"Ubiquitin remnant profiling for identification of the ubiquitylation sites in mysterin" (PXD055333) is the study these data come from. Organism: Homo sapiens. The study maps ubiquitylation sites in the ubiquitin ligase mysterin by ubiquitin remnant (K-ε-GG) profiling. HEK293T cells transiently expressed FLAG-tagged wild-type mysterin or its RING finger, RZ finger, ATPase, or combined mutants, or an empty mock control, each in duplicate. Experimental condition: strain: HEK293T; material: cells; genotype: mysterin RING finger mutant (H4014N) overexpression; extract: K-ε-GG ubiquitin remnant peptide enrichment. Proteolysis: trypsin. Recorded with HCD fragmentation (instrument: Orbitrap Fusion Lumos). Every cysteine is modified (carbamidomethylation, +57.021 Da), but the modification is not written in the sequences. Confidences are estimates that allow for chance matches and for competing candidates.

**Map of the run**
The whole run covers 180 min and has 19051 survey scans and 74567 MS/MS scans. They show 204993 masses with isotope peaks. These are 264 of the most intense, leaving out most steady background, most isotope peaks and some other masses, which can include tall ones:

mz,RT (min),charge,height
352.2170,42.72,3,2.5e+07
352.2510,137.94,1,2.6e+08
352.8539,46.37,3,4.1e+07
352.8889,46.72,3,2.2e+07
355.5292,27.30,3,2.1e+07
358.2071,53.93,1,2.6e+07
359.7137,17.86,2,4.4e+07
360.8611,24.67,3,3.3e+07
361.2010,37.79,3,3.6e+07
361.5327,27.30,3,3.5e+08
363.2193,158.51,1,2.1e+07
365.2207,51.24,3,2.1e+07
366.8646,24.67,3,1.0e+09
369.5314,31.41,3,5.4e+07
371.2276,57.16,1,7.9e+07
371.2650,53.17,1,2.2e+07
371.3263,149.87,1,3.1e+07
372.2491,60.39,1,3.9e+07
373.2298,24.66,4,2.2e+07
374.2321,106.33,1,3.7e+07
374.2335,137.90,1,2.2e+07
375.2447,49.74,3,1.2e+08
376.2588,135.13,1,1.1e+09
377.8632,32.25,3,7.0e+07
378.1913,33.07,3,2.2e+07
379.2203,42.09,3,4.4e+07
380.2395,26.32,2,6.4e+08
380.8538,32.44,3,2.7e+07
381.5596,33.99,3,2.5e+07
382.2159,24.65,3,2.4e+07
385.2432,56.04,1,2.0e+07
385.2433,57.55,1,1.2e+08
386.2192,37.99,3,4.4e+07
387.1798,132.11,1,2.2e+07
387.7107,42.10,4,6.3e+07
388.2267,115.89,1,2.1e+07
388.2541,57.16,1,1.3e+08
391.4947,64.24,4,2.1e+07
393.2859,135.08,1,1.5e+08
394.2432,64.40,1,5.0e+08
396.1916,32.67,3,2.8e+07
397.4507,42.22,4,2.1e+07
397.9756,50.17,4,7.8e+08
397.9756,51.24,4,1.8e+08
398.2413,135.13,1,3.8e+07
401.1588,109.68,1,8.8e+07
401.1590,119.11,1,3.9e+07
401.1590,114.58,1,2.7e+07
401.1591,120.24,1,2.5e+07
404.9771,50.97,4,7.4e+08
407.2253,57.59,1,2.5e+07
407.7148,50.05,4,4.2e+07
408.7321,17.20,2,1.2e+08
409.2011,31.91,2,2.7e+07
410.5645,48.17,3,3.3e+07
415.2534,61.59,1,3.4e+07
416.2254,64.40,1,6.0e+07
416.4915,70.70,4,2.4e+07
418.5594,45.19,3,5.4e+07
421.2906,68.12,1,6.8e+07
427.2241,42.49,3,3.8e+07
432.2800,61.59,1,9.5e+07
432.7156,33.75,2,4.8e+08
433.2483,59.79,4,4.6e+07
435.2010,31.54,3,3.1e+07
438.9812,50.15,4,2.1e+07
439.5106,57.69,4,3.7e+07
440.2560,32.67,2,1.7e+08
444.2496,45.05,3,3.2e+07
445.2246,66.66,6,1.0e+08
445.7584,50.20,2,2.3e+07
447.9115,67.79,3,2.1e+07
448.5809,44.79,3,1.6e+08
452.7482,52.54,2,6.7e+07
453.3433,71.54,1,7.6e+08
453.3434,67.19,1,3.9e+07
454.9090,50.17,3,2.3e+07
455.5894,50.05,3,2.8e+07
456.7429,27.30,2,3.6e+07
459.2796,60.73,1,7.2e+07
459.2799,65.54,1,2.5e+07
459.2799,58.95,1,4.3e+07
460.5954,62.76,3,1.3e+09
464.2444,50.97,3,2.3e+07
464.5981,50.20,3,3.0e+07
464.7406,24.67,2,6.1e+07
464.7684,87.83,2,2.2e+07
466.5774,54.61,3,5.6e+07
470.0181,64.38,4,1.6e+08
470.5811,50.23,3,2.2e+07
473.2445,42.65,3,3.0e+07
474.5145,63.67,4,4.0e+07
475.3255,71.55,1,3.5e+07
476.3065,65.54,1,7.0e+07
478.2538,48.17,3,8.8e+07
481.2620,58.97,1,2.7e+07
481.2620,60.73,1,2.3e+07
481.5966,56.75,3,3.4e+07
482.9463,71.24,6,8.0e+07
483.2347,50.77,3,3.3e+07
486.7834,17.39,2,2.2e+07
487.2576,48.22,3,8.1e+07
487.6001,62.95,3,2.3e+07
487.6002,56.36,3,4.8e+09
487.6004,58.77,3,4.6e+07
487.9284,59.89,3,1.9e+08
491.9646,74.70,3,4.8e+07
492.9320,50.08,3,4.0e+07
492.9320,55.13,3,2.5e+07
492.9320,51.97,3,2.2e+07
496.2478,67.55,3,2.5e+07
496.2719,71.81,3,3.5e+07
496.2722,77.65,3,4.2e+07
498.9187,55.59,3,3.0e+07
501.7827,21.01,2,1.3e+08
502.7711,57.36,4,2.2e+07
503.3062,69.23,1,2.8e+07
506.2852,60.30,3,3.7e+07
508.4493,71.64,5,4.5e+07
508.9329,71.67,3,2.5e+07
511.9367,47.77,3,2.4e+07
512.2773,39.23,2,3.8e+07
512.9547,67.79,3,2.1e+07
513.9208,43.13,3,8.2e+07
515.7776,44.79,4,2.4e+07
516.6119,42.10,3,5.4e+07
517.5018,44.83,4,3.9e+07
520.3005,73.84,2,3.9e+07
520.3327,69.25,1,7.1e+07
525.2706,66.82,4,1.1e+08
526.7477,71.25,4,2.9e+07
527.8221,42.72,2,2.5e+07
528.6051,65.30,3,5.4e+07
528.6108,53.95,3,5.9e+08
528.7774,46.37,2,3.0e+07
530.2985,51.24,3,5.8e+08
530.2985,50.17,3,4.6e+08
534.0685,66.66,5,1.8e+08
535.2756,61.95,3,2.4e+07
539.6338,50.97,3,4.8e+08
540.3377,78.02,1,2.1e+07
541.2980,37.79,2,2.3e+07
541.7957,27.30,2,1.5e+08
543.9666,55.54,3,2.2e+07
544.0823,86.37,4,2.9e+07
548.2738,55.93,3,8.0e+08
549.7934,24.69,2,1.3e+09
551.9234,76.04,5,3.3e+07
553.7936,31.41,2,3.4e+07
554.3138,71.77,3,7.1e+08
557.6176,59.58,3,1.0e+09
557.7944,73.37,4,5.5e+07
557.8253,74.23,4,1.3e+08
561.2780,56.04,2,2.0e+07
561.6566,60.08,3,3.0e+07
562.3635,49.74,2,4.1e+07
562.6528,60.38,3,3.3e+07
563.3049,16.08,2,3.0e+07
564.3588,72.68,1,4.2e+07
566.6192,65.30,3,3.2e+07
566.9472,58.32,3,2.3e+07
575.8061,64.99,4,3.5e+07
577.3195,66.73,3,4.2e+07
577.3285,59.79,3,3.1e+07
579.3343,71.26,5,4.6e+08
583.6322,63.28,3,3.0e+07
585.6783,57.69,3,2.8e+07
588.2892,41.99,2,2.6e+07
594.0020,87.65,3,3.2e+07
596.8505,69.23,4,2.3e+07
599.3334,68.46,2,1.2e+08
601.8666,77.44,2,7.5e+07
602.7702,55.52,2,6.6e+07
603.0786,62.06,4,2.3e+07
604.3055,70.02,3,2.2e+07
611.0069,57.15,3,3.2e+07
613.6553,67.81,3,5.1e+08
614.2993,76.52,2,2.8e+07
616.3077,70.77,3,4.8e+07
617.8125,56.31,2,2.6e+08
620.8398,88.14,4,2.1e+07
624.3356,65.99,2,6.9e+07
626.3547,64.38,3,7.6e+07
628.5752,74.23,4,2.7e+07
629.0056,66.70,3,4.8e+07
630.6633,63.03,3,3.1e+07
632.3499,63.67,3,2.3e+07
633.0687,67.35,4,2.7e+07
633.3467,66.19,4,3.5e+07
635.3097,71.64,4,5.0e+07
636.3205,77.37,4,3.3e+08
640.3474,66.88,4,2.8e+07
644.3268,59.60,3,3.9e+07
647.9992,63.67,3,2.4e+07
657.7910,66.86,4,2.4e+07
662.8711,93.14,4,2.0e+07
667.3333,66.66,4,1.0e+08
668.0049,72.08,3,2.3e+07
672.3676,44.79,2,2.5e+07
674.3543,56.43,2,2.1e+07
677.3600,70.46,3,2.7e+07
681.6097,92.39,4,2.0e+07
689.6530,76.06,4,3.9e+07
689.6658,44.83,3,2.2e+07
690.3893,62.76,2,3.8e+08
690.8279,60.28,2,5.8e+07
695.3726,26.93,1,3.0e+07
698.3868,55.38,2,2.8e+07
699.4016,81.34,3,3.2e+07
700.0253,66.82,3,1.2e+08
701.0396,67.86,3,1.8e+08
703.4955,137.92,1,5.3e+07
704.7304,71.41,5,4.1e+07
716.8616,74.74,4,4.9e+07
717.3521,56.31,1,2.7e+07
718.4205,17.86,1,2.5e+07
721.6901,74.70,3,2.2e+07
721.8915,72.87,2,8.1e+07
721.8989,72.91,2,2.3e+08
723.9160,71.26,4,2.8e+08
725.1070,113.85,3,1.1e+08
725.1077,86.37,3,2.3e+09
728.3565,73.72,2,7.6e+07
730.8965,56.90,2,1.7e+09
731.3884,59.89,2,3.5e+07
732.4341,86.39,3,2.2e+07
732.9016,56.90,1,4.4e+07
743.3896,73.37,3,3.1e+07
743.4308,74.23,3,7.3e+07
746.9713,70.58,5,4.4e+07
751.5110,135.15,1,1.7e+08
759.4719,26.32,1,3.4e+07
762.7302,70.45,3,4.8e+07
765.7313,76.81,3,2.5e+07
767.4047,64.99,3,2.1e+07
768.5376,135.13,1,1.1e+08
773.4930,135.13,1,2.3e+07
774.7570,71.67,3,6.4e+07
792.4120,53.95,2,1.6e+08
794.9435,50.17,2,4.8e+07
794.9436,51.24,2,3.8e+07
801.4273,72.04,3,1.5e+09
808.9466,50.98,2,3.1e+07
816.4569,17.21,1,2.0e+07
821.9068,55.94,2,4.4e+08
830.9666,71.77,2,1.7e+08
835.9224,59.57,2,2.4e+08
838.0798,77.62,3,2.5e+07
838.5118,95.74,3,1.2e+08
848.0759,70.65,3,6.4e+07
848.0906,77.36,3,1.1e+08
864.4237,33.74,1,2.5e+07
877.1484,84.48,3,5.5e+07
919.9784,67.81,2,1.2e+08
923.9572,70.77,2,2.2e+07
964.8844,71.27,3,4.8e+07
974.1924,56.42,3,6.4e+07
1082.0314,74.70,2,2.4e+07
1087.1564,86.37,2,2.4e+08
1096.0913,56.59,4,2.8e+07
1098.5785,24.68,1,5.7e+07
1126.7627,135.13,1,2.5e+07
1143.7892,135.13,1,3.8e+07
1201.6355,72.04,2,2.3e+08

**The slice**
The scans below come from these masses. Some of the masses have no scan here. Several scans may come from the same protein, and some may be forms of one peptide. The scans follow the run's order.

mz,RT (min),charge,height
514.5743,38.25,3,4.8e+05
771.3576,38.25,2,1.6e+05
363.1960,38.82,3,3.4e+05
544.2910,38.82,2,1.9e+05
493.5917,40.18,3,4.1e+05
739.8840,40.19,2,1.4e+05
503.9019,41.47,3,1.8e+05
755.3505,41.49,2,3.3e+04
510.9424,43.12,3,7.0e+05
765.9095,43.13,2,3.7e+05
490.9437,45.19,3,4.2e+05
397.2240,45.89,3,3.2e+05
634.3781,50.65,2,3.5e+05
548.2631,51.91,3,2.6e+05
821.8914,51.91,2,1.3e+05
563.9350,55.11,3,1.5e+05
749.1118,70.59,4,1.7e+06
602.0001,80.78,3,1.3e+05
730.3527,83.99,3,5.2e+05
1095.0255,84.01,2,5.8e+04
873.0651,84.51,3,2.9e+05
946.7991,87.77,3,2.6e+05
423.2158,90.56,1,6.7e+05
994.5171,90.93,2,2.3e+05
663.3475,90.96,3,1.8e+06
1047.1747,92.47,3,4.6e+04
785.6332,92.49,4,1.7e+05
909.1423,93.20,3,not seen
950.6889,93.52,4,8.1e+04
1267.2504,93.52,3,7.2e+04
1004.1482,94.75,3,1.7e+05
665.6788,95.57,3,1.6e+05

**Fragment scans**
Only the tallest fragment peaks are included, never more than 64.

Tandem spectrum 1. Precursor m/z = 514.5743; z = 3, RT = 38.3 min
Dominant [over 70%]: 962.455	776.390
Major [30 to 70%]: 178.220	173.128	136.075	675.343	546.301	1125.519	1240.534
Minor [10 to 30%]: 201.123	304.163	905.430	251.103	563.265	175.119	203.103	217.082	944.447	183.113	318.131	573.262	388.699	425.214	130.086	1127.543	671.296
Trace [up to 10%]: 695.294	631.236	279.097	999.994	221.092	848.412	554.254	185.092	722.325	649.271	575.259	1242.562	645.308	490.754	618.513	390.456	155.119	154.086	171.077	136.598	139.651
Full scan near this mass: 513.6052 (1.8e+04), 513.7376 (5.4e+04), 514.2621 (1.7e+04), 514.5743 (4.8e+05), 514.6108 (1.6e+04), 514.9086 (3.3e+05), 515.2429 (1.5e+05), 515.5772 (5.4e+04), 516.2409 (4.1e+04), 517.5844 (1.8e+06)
Peak annotations: [(175.119, "y1"), (304.163, "y2"), (546.301, "y3"), (675.343, "y4"), (776.390, "y5"), (388.699, "y5^2"), (905.430, "y6"), (962.455, "y7"), (1125.519, "y8"), (563.265, "y8^2"), (1240.534, "y9"), (671.296, "y10^2"), (201.123, "b2"), (944.447, "y7-H2O"), (554.254, "y8-H2O^2"), (183.113, "b2-H2O"), (173.128, "a2"), (185.092, "int(TT-H2O)"), (203.103, "int(TT)"), (217.082, "int(TD)"), (221.092, "int(YG)"), (251.103, "int(DY-CO)"), (279.097, "int(DY)"), (318.131, "int(TTD)"), (136.075, "immonium Y")]
Call: VTTDYGETEK[GG]ER - firm, 99%
Protein: E3 ubiquitin-protein ligase DZIP3 (DZIP3, Q86Y13)

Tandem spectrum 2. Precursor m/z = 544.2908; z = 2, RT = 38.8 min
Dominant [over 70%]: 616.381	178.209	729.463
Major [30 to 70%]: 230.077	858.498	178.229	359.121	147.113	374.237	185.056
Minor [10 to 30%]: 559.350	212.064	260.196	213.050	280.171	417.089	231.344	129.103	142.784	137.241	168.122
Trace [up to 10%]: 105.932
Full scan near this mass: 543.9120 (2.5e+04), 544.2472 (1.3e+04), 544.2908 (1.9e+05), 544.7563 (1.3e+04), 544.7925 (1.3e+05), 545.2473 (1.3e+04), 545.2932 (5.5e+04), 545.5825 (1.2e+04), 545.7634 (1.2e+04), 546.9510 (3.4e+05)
Peak annotations: [(147.113, "y1"), (260.196, "y2"), (374.237, "y3"), (616.381, "y4"), (729.463, "y5"), (858.498, "y6"), (230.077, "b2"), (359.121, "b3"), (129.103, "y1-H2O"), (212.064, "b2-H2O"), (213.050, "b2-NH3")]
Call: DNEIK[GG]NLK - firm, 99%
Protein: E3 ubiquitin-protein ligase DZIP3 (DZIP3, Q86Y13)

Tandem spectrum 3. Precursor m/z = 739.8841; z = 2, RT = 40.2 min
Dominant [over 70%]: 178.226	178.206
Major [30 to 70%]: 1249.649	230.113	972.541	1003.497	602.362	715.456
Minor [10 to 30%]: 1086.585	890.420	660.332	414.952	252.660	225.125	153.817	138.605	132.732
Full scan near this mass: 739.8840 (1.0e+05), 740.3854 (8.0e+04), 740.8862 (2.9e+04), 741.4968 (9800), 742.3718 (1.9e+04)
Peak annotations: [(602.362, "y4"), (972.541, "y7"), (1086.585, "y8"), (1249.649, "y9"), (230.113, "b2")]
Call: TQYNEQINK[GG]VK - good, 90% / TQYNEQINKVK[GG] - speculative, 10%
Protein: E3 ubiquitin-protein ligase DZIP3 (DZIP3, Q86Y13)

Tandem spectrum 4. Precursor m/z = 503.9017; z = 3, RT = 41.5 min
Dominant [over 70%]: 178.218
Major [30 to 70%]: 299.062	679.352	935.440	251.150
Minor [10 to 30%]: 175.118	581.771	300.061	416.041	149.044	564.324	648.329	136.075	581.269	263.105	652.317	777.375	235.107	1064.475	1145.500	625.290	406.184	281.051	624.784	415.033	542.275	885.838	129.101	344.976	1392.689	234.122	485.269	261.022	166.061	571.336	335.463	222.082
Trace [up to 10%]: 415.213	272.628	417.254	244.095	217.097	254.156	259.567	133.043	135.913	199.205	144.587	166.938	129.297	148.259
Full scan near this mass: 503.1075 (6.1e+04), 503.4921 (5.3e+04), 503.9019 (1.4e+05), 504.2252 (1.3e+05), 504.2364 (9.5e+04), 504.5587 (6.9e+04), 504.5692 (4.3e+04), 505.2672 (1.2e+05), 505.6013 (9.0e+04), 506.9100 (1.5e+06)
Peak annotations: [(175.118, "y1"), (417.254, "y2"), (564.324, "y3"), (679.352, "y4"), (251.150, "b2"), (542.275, "b4"), (133.043, "immonium C(cam)"), (136.075, "immonium Y")]
Call: LHYQCEDFK[GG]R - firm, 99%
Protein: E3 ubiquitin-protein ligase DZIP3 (DZIP3, Q86Y13)

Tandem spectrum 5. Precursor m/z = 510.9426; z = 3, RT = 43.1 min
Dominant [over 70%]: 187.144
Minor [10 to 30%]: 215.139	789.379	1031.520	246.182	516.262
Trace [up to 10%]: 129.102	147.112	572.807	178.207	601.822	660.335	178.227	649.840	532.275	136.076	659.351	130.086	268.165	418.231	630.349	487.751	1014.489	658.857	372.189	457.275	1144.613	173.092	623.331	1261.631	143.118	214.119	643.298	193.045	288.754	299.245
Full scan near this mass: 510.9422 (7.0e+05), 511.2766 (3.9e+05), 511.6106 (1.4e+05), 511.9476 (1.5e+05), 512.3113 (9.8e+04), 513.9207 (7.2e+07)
Peak annotations: [(147.112, "y1"), (246.182, "y2"), (418.231, "y4"), (532.275, "y5"), (660.335, "y6"), (789.379, "y7"), (1031.520, "y8"), (516.262, "y8^2"), (1144.613, "y9"), (572.807, "y9^2"), (623.331, "y10^2"), (658.857, "y11^2"), (215.139, "b2"), (129.102, "y1-H2O"), (130.086, "y1-NH3"), (643.298, "y6-NH3"), (1014.489, "y8-NH3"), (649.840, "y11-H2O^2"), (268.165, "b3-H2O"), (187.144, "a2"), (173.092, "int(AT)"), (372.189, "int(K[GG]E)")]
Call: TLATIK[GG]EQNGDVK - firm, 99%
Protein: 26S proteasome non-ATPase regulatory subunit 12 (PSMD12, O00232)

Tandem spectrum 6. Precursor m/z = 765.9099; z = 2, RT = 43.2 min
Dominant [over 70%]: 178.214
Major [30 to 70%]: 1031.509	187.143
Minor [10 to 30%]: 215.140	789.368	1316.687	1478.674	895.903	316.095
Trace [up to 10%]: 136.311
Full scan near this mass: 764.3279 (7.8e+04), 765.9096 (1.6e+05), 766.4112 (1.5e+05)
Same neutral mass as scan 5, in a different charge state and at about the same time. The peaks in common include scan 5's b2, y7 and y8.
Peak annotations: [(789.368, "y7"), (1031.509, "y8"), (1316.687, "y11"), (215.140, "b2"), (187.143, "a2")]
Call: TLATIK[GG]EQNGDVK - good, 90%
Protein: 26S proteasome non-ATPase regulatory subunit 12 (PSMD12, O00232)

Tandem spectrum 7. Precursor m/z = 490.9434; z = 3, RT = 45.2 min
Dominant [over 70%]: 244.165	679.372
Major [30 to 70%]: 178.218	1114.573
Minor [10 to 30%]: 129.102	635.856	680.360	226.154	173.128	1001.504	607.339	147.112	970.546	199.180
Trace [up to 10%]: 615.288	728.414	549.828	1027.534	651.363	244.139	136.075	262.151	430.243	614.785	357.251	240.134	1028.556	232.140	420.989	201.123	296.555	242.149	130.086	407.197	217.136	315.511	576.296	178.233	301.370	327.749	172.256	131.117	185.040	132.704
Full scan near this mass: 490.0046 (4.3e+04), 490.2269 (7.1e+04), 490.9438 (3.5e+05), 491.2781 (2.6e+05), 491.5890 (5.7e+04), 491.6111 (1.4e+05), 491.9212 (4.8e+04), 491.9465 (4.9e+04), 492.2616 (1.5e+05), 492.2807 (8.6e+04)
Peak annotations: [(147.112, "y1"), (244.165, "y2"), (357.251, "y3"), (728.414, "y6"), (970.546, "y7"), (549.828, "y8^2"), (607.339, "y9^2"), (635.856, "y10^2"), (679.372, "y11^2"), (201.123, "b2"), (1114.573, "b9"), (129.102, "y1-H2O"), (130.086, "y1-NH3"), (226.154, "y2-H2O"), (240.134, "b3-H2O"), (173.128, "a2")]
Call: ISGDKK[GG]LEEIPK - fair, 65% / ISGDK[GG]KLEEIPK - speculative, 35%
Protein: 26S proteasome non-ATPase regulatory subunit 12 (PSMD12, O00232)

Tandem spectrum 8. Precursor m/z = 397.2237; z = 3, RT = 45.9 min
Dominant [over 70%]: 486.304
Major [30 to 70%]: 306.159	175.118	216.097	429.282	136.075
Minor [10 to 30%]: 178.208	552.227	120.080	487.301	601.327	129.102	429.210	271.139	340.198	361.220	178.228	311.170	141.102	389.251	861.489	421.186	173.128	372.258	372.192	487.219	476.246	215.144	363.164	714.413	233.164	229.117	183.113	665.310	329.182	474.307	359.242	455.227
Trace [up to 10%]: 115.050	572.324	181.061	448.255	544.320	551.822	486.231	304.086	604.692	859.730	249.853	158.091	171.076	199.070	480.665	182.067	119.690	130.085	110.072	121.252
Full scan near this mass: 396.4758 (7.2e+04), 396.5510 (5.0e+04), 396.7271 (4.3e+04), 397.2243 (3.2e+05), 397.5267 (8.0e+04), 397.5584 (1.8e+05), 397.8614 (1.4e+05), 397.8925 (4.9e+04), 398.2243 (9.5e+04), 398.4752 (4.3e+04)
Peak annotations: [(389.251, "y2"), (486.304, "y3"), (601.327, "y4"), (714.413, "y5"), (861.489, "y6"), (329.182, "b3"), (476.246, "b4"), (129.102, "y1-H2O"), (130.085, "y1-NH3"), (183.113, "b2-H2O"), (311.170, "b3-H2O"), (173.128, "a2"), (448.255, "a4"), (363.164, "int(SQF)"), (455.227, "int(DPK[GG])"), (120.080, "immonium F")]
Call: ISQFIDPK[GG]K - firm, 99%
Protein: E3 ubiquitin-protein ligase DZIP3 (DZIP3, Q86Y13)

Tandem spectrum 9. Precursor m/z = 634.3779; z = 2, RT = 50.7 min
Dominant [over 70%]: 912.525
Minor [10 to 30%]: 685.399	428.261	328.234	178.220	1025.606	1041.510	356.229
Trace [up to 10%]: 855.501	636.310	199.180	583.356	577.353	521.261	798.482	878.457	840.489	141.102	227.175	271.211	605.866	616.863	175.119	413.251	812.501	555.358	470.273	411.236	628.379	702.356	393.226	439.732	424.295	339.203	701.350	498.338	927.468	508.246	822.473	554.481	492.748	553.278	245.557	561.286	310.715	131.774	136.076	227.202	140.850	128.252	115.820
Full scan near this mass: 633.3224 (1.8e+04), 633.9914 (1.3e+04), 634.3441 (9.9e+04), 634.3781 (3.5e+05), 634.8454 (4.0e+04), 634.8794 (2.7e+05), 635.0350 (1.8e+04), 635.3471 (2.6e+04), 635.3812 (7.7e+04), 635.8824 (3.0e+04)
Peak annotations: -
Call: no reliable match

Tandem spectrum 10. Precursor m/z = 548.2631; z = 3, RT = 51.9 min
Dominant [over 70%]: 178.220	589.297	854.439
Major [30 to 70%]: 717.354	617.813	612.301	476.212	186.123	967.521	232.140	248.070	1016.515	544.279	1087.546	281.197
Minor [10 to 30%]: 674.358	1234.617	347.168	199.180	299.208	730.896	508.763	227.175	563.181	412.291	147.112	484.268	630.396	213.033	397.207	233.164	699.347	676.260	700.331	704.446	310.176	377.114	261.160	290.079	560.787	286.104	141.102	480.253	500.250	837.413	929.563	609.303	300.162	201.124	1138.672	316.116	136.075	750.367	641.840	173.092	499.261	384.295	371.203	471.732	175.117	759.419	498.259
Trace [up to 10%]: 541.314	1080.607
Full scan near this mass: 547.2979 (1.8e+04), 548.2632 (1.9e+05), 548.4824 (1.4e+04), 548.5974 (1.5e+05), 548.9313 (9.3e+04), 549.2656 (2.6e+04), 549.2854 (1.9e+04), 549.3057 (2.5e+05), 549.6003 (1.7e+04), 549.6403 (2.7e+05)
Peak annotations: [(147.112, "y1"), (310.176, "y2"), (397.207, "y3"), (498.259, "y4"), (612.301, "y5"), (854.439, "y6"), (967.521, "y7"), (484.268, "y7^2"), (1080.607, "y8"), (248.070, "b2"), (377.114, "b3"), (563.181, "b5"), (676.260, "b6"), (480.253, "y4-H2O"), (837.413, "y6-NH3"), (316.116, "int(EAD)"), (136.075, "immonium Y")]
Call: SCEADILK[GG]NTSYK - firm, 99%
Protein: E3 ubiquitin-protein ligase DZIP3 (DZIP3, Q86Y13)

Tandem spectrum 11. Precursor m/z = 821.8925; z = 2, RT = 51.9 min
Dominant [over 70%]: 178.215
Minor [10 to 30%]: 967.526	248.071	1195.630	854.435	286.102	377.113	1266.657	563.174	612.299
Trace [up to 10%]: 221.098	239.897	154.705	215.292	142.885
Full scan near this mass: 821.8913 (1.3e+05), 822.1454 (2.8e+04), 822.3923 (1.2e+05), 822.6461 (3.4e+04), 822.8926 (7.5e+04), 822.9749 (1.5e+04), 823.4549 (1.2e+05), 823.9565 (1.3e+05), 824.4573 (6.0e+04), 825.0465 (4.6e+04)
The same neutral mass as scan 10, at another charge and at about the same time. Recurring here: that scan's b2, b3, b5, y5, y6 and y7.
Peak annotations: [(612.299, "y5"), (854.435, "y6"), (967.526, "y7"), (1195.630, "y9"), (1266.657, "y10"), (248.071, "b2"), (377.113, "b3"), (563.174, "b5")]
Call: SCEADILK[GG]NTSYK - firm, 98%
Protein: E3 ubiquitin-protein ligase DZIP3 (DZIP3, Q86Y13)

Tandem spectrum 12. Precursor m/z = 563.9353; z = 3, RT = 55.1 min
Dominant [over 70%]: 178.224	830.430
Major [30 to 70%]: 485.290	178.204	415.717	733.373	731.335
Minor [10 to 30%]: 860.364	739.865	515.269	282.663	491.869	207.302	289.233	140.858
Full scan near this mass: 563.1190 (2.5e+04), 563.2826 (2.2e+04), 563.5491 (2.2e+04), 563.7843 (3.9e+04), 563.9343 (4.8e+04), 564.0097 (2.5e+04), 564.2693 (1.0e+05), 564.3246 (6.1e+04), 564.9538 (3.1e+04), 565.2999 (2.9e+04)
Peak annotations: [(733.373, "y7"), (830.430, "y8"), (415.717, "y8^2"), (731.335, "b5"), (860.364, "b6")]
Call: K[GG]GWNMEPPSSDISK - tentative, 60%
Protein: E3 ubiquitin-protein ligase DZIP3 (DZIP3, Q86Y13), if the peptide is right

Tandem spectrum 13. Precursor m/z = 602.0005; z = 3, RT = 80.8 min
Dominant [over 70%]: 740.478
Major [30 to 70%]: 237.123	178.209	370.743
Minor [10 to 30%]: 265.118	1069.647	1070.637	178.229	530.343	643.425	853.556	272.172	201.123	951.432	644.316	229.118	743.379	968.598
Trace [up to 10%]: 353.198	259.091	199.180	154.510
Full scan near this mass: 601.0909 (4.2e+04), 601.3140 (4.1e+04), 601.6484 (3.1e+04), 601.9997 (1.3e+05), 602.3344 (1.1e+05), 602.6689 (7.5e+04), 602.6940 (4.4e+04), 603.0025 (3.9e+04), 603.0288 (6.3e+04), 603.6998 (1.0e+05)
Peak annotations: [(530.343, "y3"), (643.425, "y4"), (740.478, "y5"), (370.743, "y5^2"), (853.556, "y6"), (968.598, "y7"), (1069.647, "y8"), (265.118, "b2"), (951.432, "b8"), (237.123, "a2"), (201.123, "int(VE-CO)"), (229.118, "int(VE)"), (259.091, "int(EE)")]
Call: TYVEEITDLPIK[GG]LR - firm, 99%
Protein: 26S proteasome non-ATPase regulatory subunit 12 (PSMD12, O00232)

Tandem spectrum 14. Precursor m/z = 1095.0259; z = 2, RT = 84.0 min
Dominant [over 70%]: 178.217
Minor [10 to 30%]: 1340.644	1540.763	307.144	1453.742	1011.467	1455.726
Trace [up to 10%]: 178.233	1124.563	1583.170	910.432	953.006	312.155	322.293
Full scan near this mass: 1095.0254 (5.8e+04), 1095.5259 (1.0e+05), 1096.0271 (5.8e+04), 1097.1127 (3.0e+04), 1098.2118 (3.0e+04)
Peak annotations: [(307.144, "y2"), (910.432, "y7"), (1011.467, "y8"), (1124.563, "y9"), (1340.644, "y11"), (1453.742, "y12"), (1540.763, "y13")]
Call: DAYGK[GG]SLSELTFDEIVCK - good, 90%
Protein: E3 ubiquitin-protein ligase DZIP3 (DZIP3, Q86Y13)

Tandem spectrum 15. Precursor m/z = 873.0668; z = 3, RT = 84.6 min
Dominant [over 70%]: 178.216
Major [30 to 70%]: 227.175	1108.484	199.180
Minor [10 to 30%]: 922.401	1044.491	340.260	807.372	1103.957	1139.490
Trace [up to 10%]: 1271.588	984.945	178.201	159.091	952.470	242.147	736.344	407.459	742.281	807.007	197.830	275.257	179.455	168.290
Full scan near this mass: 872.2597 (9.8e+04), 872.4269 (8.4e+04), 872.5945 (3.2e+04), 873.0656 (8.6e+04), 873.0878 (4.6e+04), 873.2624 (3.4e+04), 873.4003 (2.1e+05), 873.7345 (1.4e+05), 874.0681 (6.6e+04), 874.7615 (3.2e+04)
Peak annotations: [(736.344, "y5"), (807.372, "y6"), (922.401, "y7"), (1108.484, "y8"), (1103.957, "y17^2"), (1139.490, "y18^2"), (227.175, "b2"), (340.260, "b3"), (1044.491, "y8-CH4SO"), (199.180, "a2"), (159.091, "immonium W")]
Call: LLLAGYDDFNCNIWDAM[Oxidation]K[GG]GDR - good, 90%
Protein: Guanine nucleotide-binding protein G(I)/G(S)/G(T) subunit beta-2 (GNB2, P62879)

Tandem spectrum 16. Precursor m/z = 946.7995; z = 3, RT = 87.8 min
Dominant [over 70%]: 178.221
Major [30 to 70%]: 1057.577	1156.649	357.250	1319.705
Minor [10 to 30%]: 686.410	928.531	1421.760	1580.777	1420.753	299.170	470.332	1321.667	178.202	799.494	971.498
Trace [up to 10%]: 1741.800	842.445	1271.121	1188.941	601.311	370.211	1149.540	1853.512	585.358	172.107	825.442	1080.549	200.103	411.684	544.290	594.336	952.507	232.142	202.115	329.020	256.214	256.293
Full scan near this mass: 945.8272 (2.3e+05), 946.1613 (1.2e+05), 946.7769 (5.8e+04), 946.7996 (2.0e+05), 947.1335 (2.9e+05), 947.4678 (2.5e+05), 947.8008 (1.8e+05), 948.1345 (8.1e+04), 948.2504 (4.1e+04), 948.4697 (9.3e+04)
Peak annotations: [(357.250, "y3"), (470.332, "y4"), (585.358, "y5"), (686.410, "y6"), (799.494, "y7"), (928.531, "y8"), (1057.577, "y9"), (1156.649, "y10"), (1319.705, "y11"), (1420.753, "y12"), (1580.777, "y13"), (200.103, "b2"), (299.170, "b3"), (370.211, "b4"), (842.445, "b7"), (594.336, "b5-H2O"), (952.507, "b8-H2O"), (1080.549, "b9-H2O"), (172.107, "a2"), (544.290, "int(VAK[GG]M)"), (601.311, "int(K[GG]MVQ)"), (1421.760, "y12+i")]
Call: QAVAK[GG]MVQQCCTYVEEITDLPIK - firm, 99%
Protein: 26S proteasome non-ATPase regulatory subunit 12 (PSMD12, O00232)

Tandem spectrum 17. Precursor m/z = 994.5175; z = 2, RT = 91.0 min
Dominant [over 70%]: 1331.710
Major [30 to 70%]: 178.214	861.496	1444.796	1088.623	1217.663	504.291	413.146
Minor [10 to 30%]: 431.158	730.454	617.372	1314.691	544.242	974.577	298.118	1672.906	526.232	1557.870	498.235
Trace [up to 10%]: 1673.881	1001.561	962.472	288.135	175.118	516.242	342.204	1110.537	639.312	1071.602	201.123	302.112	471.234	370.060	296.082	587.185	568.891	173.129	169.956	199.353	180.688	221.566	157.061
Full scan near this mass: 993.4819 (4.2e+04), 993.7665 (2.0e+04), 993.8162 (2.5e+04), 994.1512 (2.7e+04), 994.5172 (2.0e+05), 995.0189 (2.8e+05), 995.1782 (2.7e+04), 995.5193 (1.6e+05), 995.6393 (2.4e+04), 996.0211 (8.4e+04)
Peak annotations: [(175.118, "y1"), (504.291, "y3"), (617.372, "y4"), (730.454, "y5"), (861.496, "y6"), (974.577, "y7"), (1088.623, "y8"), (1217.663, "y9"), (1331.710, "y10"), (1444.796, "y11"), (1557.870, "y12"), (1672.906, "y13"), (431.158, "b3"), (544.242, "b4"), (1071.602, "y8-NH3"), (1314.691, "y10-NH3"), (298.118, "b2-H2O"), (413.146, "b3-H2O"), (526.232, "b4-H2O"), (639.312, "b5-H2O"), (288.135, "a2"), (516.242, "a4"), (173.129, "int(LS-CO)"), (201.123, "int(LS)"), (302.112, "int(WD)"), (342.204, "int(DLL)")]
Call: EWDLLNENIMLLSK[GG]R - firm, 99%
Protein: 26S proteasome non-ATPase regulatory subunit 12 (PSMD12, O00232)

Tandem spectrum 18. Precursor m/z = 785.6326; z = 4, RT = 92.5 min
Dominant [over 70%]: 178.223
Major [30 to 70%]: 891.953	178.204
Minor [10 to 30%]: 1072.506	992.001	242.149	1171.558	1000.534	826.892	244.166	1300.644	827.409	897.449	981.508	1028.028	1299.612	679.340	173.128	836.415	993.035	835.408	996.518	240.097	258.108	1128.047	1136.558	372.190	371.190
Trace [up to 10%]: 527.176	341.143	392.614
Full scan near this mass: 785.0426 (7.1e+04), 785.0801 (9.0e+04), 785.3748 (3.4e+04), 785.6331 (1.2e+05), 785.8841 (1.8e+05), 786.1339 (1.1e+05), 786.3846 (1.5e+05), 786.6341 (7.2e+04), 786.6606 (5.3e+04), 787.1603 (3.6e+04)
Peak annotations: [(679.340, "y6"), (1072.506, "y9"), (1171.558, "y10"), (1299.612, "y11"), (835.408, "y14^2"), (891.953, "y15^2"), (992.001, "y17^2"), (258.108, "b2"), (826.892, "y14-NH3^2"), (240.097, "b2-H2O"), (527.176, "b5-H2O"), (371.190, "int(LQE)")]
Call: EQN[Deamidated]GDVK[GG]EAASILQELQVETYGSMEKK - good, 90%
Protein: 26S proteasome non-ATPase regulatory subunit 12 (PSMD12, O00232)

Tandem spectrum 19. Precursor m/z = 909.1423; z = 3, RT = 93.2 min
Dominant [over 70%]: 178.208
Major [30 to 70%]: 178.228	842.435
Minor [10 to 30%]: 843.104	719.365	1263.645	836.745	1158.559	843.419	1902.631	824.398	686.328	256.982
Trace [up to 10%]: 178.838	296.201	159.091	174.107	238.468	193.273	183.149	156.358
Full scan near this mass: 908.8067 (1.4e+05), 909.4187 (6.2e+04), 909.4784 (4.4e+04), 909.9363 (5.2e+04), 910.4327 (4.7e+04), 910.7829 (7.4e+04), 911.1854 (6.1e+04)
Peak annotations: -
Call: unidentified

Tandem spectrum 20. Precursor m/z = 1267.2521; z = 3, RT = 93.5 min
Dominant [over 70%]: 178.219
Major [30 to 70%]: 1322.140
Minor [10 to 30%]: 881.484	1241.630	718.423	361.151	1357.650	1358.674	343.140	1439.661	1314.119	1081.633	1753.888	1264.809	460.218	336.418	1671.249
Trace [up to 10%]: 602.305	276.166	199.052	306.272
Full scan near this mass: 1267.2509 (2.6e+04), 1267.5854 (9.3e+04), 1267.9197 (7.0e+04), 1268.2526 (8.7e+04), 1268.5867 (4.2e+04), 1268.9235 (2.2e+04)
Peak annotations: [(276.166, "y2"), (718.423, "y5"), (881.484, "y6"), (1241.630, "y9"), (1753.888, "y14"), (1322.140, "y23^2"), (1357.650, "y24^2"), (361.151, "b3"), (460.218, "b4"), (343.140, "b3-H2O")]
Call: SSWVMTCAYAPSGNFVACGGLDNICSIYSLK[GG]TR - good, 90%
Protein: Guanine nucleotide-binding protein G(I)/G(S)/G(T) subunit beta-2 (GNB2, P62879)

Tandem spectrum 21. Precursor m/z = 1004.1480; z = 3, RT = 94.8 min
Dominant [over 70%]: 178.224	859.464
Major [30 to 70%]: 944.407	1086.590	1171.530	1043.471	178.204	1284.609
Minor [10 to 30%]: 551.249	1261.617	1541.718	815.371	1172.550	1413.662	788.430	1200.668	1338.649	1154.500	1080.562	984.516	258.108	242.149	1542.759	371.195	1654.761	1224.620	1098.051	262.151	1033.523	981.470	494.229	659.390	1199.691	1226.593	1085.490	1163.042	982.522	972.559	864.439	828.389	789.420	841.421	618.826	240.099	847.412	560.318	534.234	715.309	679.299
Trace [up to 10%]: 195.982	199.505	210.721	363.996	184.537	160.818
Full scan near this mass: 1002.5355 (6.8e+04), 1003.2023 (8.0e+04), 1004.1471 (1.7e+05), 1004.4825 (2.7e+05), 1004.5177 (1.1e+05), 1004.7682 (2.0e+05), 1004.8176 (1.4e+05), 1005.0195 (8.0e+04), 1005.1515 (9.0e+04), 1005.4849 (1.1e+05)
Peak annotations: [(494.229, "y4"), (551.249, "y5"), (815.371, "y7"), (944.407, "y8"), (1043.471, "y9"), (1171.530, "y10"), (1284.609, "y11"), (1413.662, "y12"), (1541.718, "y13"), (258.108, "b2"), (1085.490, "b9"), (1154.500, "y10-NH3"), (240.099, "b2-H2O"), (534.234, "b9-H2O^2"), (1338.649, "b12-H2O"), (371.195, "int(LQE)")]
Call: EQNGDVK[GG]EAASILQELQVETYGSMEK - good, 90%
Protein: 26S proteasome non-ATPase regulatory subunit 12 (PSMD12, O00232)

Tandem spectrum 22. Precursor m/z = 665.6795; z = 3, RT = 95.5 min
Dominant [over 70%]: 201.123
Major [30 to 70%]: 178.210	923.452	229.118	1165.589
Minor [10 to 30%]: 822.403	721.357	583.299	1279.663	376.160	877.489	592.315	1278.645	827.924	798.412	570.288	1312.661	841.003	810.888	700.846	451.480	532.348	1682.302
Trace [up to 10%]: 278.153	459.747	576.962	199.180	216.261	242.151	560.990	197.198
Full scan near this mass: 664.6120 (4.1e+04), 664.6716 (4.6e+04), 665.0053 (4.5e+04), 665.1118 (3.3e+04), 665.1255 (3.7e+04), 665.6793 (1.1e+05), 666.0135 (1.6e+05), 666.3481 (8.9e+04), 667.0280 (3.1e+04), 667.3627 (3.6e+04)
Peak annotations: [(278.153, "y2"), (592.315, "y5"), (721.357, "y6"), (822.403, "y7"), (923.452, "y8"), (1165.589, "y9"), (583.299, "y9^2"), (229.118, "b2"), (570.288, "b5"), (201.123, "a2"), (376.160, "int(NNF)")]
Call: DLLNNFIK[GG]TTESNIMK - firm, 99%
Protein: E3 ubiquitin-protein ligase DZIP3 (DZIP3, Q86Y13)

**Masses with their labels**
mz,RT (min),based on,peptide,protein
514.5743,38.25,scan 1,VTTDYGETEK[GG]ER,DZIP3
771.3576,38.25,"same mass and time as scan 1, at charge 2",VTTDYGETEK[GG]ER,DZIP3
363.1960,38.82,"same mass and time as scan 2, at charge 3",DNEIK[GG]NLK,DZIP3
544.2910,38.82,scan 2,DNEIK[GG]NLK,DZIP3
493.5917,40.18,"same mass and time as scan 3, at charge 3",TQYNEQINK[GG]VK (site uncertain),DZIP3
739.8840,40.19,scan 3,TQYNEQINK[GG]VK (site uncertain),DZIP3
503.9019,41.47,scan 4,LHYQCEDFK[GG]R,DZIP3
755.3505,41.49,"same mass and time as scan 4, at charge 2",LHYQCEDFK[GG]R,DZIP3
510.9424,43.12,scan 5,TLATIK[GG]EQNGDVK,PSMD12
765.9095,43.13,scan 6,TLATIK[GG]EQNGDVK,PSMD12
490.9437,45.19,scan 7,ISGDKK[GG]LEEIPK (site uncertain),PSMD12
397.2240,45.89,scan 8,ISQFIDPK[GG]K,DZIP3
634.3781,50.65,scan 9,unknown,-
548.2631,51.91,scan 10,SCEADILK[GG]NTSYK,DZIP3
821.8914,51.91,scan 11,SCEADILK[GG]NTSYK,DZIP3
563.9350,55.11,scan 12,K[GG]GWNMEPPSSDISK (uncertain),"DZIP3, if the peptide is right"
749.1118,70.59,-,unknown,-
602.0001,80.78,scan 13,TYVEEITDLPIK[GG]LR,PSMD12
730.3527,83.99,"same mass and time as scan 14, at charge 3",DAYGK[GG]SLSELTFDEIVCK,DZIP3
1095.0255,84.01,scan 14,DAYGK[GG]SLSELTFDEIVCK,DZIP3
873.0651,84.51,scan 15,LLLAGYDDFNCNIWDAM[Oxidation]K[GG]GDR,GNB2
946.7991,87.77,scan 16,QAVAK[GG]MVQQCCTYVEEITDLPIK,PSMD12
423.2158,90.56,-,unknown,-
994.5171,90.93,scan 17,EWDLLNENIMLLSK[GG]R,PSMD12
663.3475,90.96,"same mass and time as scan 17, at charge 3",EWDLLNENIMLLSK[GG]R,PSMD12
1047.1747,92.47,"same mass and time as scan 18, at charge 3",EQN[Deamidated]GDVK[GG]EAASILQELQVETYGSMEKK,PSMD12
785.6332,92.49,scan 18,EQN[Deamidated]GDVK[GG]EAASILQELQVETYGSMEKK,PSMD12
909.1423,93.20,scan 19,unknown,-
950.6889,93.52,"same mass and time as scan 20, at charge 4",SSWVMTCAYAPSGNFVACGGLDNICSIYSLK[GG]TR,GNB2
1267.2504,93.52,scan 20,SSWVMTCAYAPSGNFVACGGLDNICSIYSLK[GG]TR,GNB2
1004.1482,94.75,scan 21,EQNGDVK[GG]EAASILQELQVETYGSMEK,PSMD12
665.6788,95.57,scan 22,DLLNNFIK[GG]TTESNIMK,DZIP3

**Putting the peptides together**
- Scans 1, 2, 3, 4, 8, 10, 11, 14 and 22: 8 peptides of E3 ubiquitin-protein ligase DZIP3 (DZIP3, Q86Y13). These scans cover residues 233-248, 260-272, 739-750, 760-769, 817-824, 928-938 and 1062-1088 of its 1208 residues. Scan 12 may belong here too.
- Scans 5, 6, 7, 13, 16, 17, 18 and 21: 7 peptides of 26S proteasome non-ATPase regulatory subunit 12 (PSMD12, O00232). These scans cover residues 79-93, 99-123, 148-180 and 290-301 of its 456 residues.
- Scans 15 and 20: 2 peptides of Guanine nucleotide-binding protein G(I)/G(S)/G(T) subunit beta-2 (GNB2, P62879). These scans cover residues 97-129 and 284-304 of its 340 residues.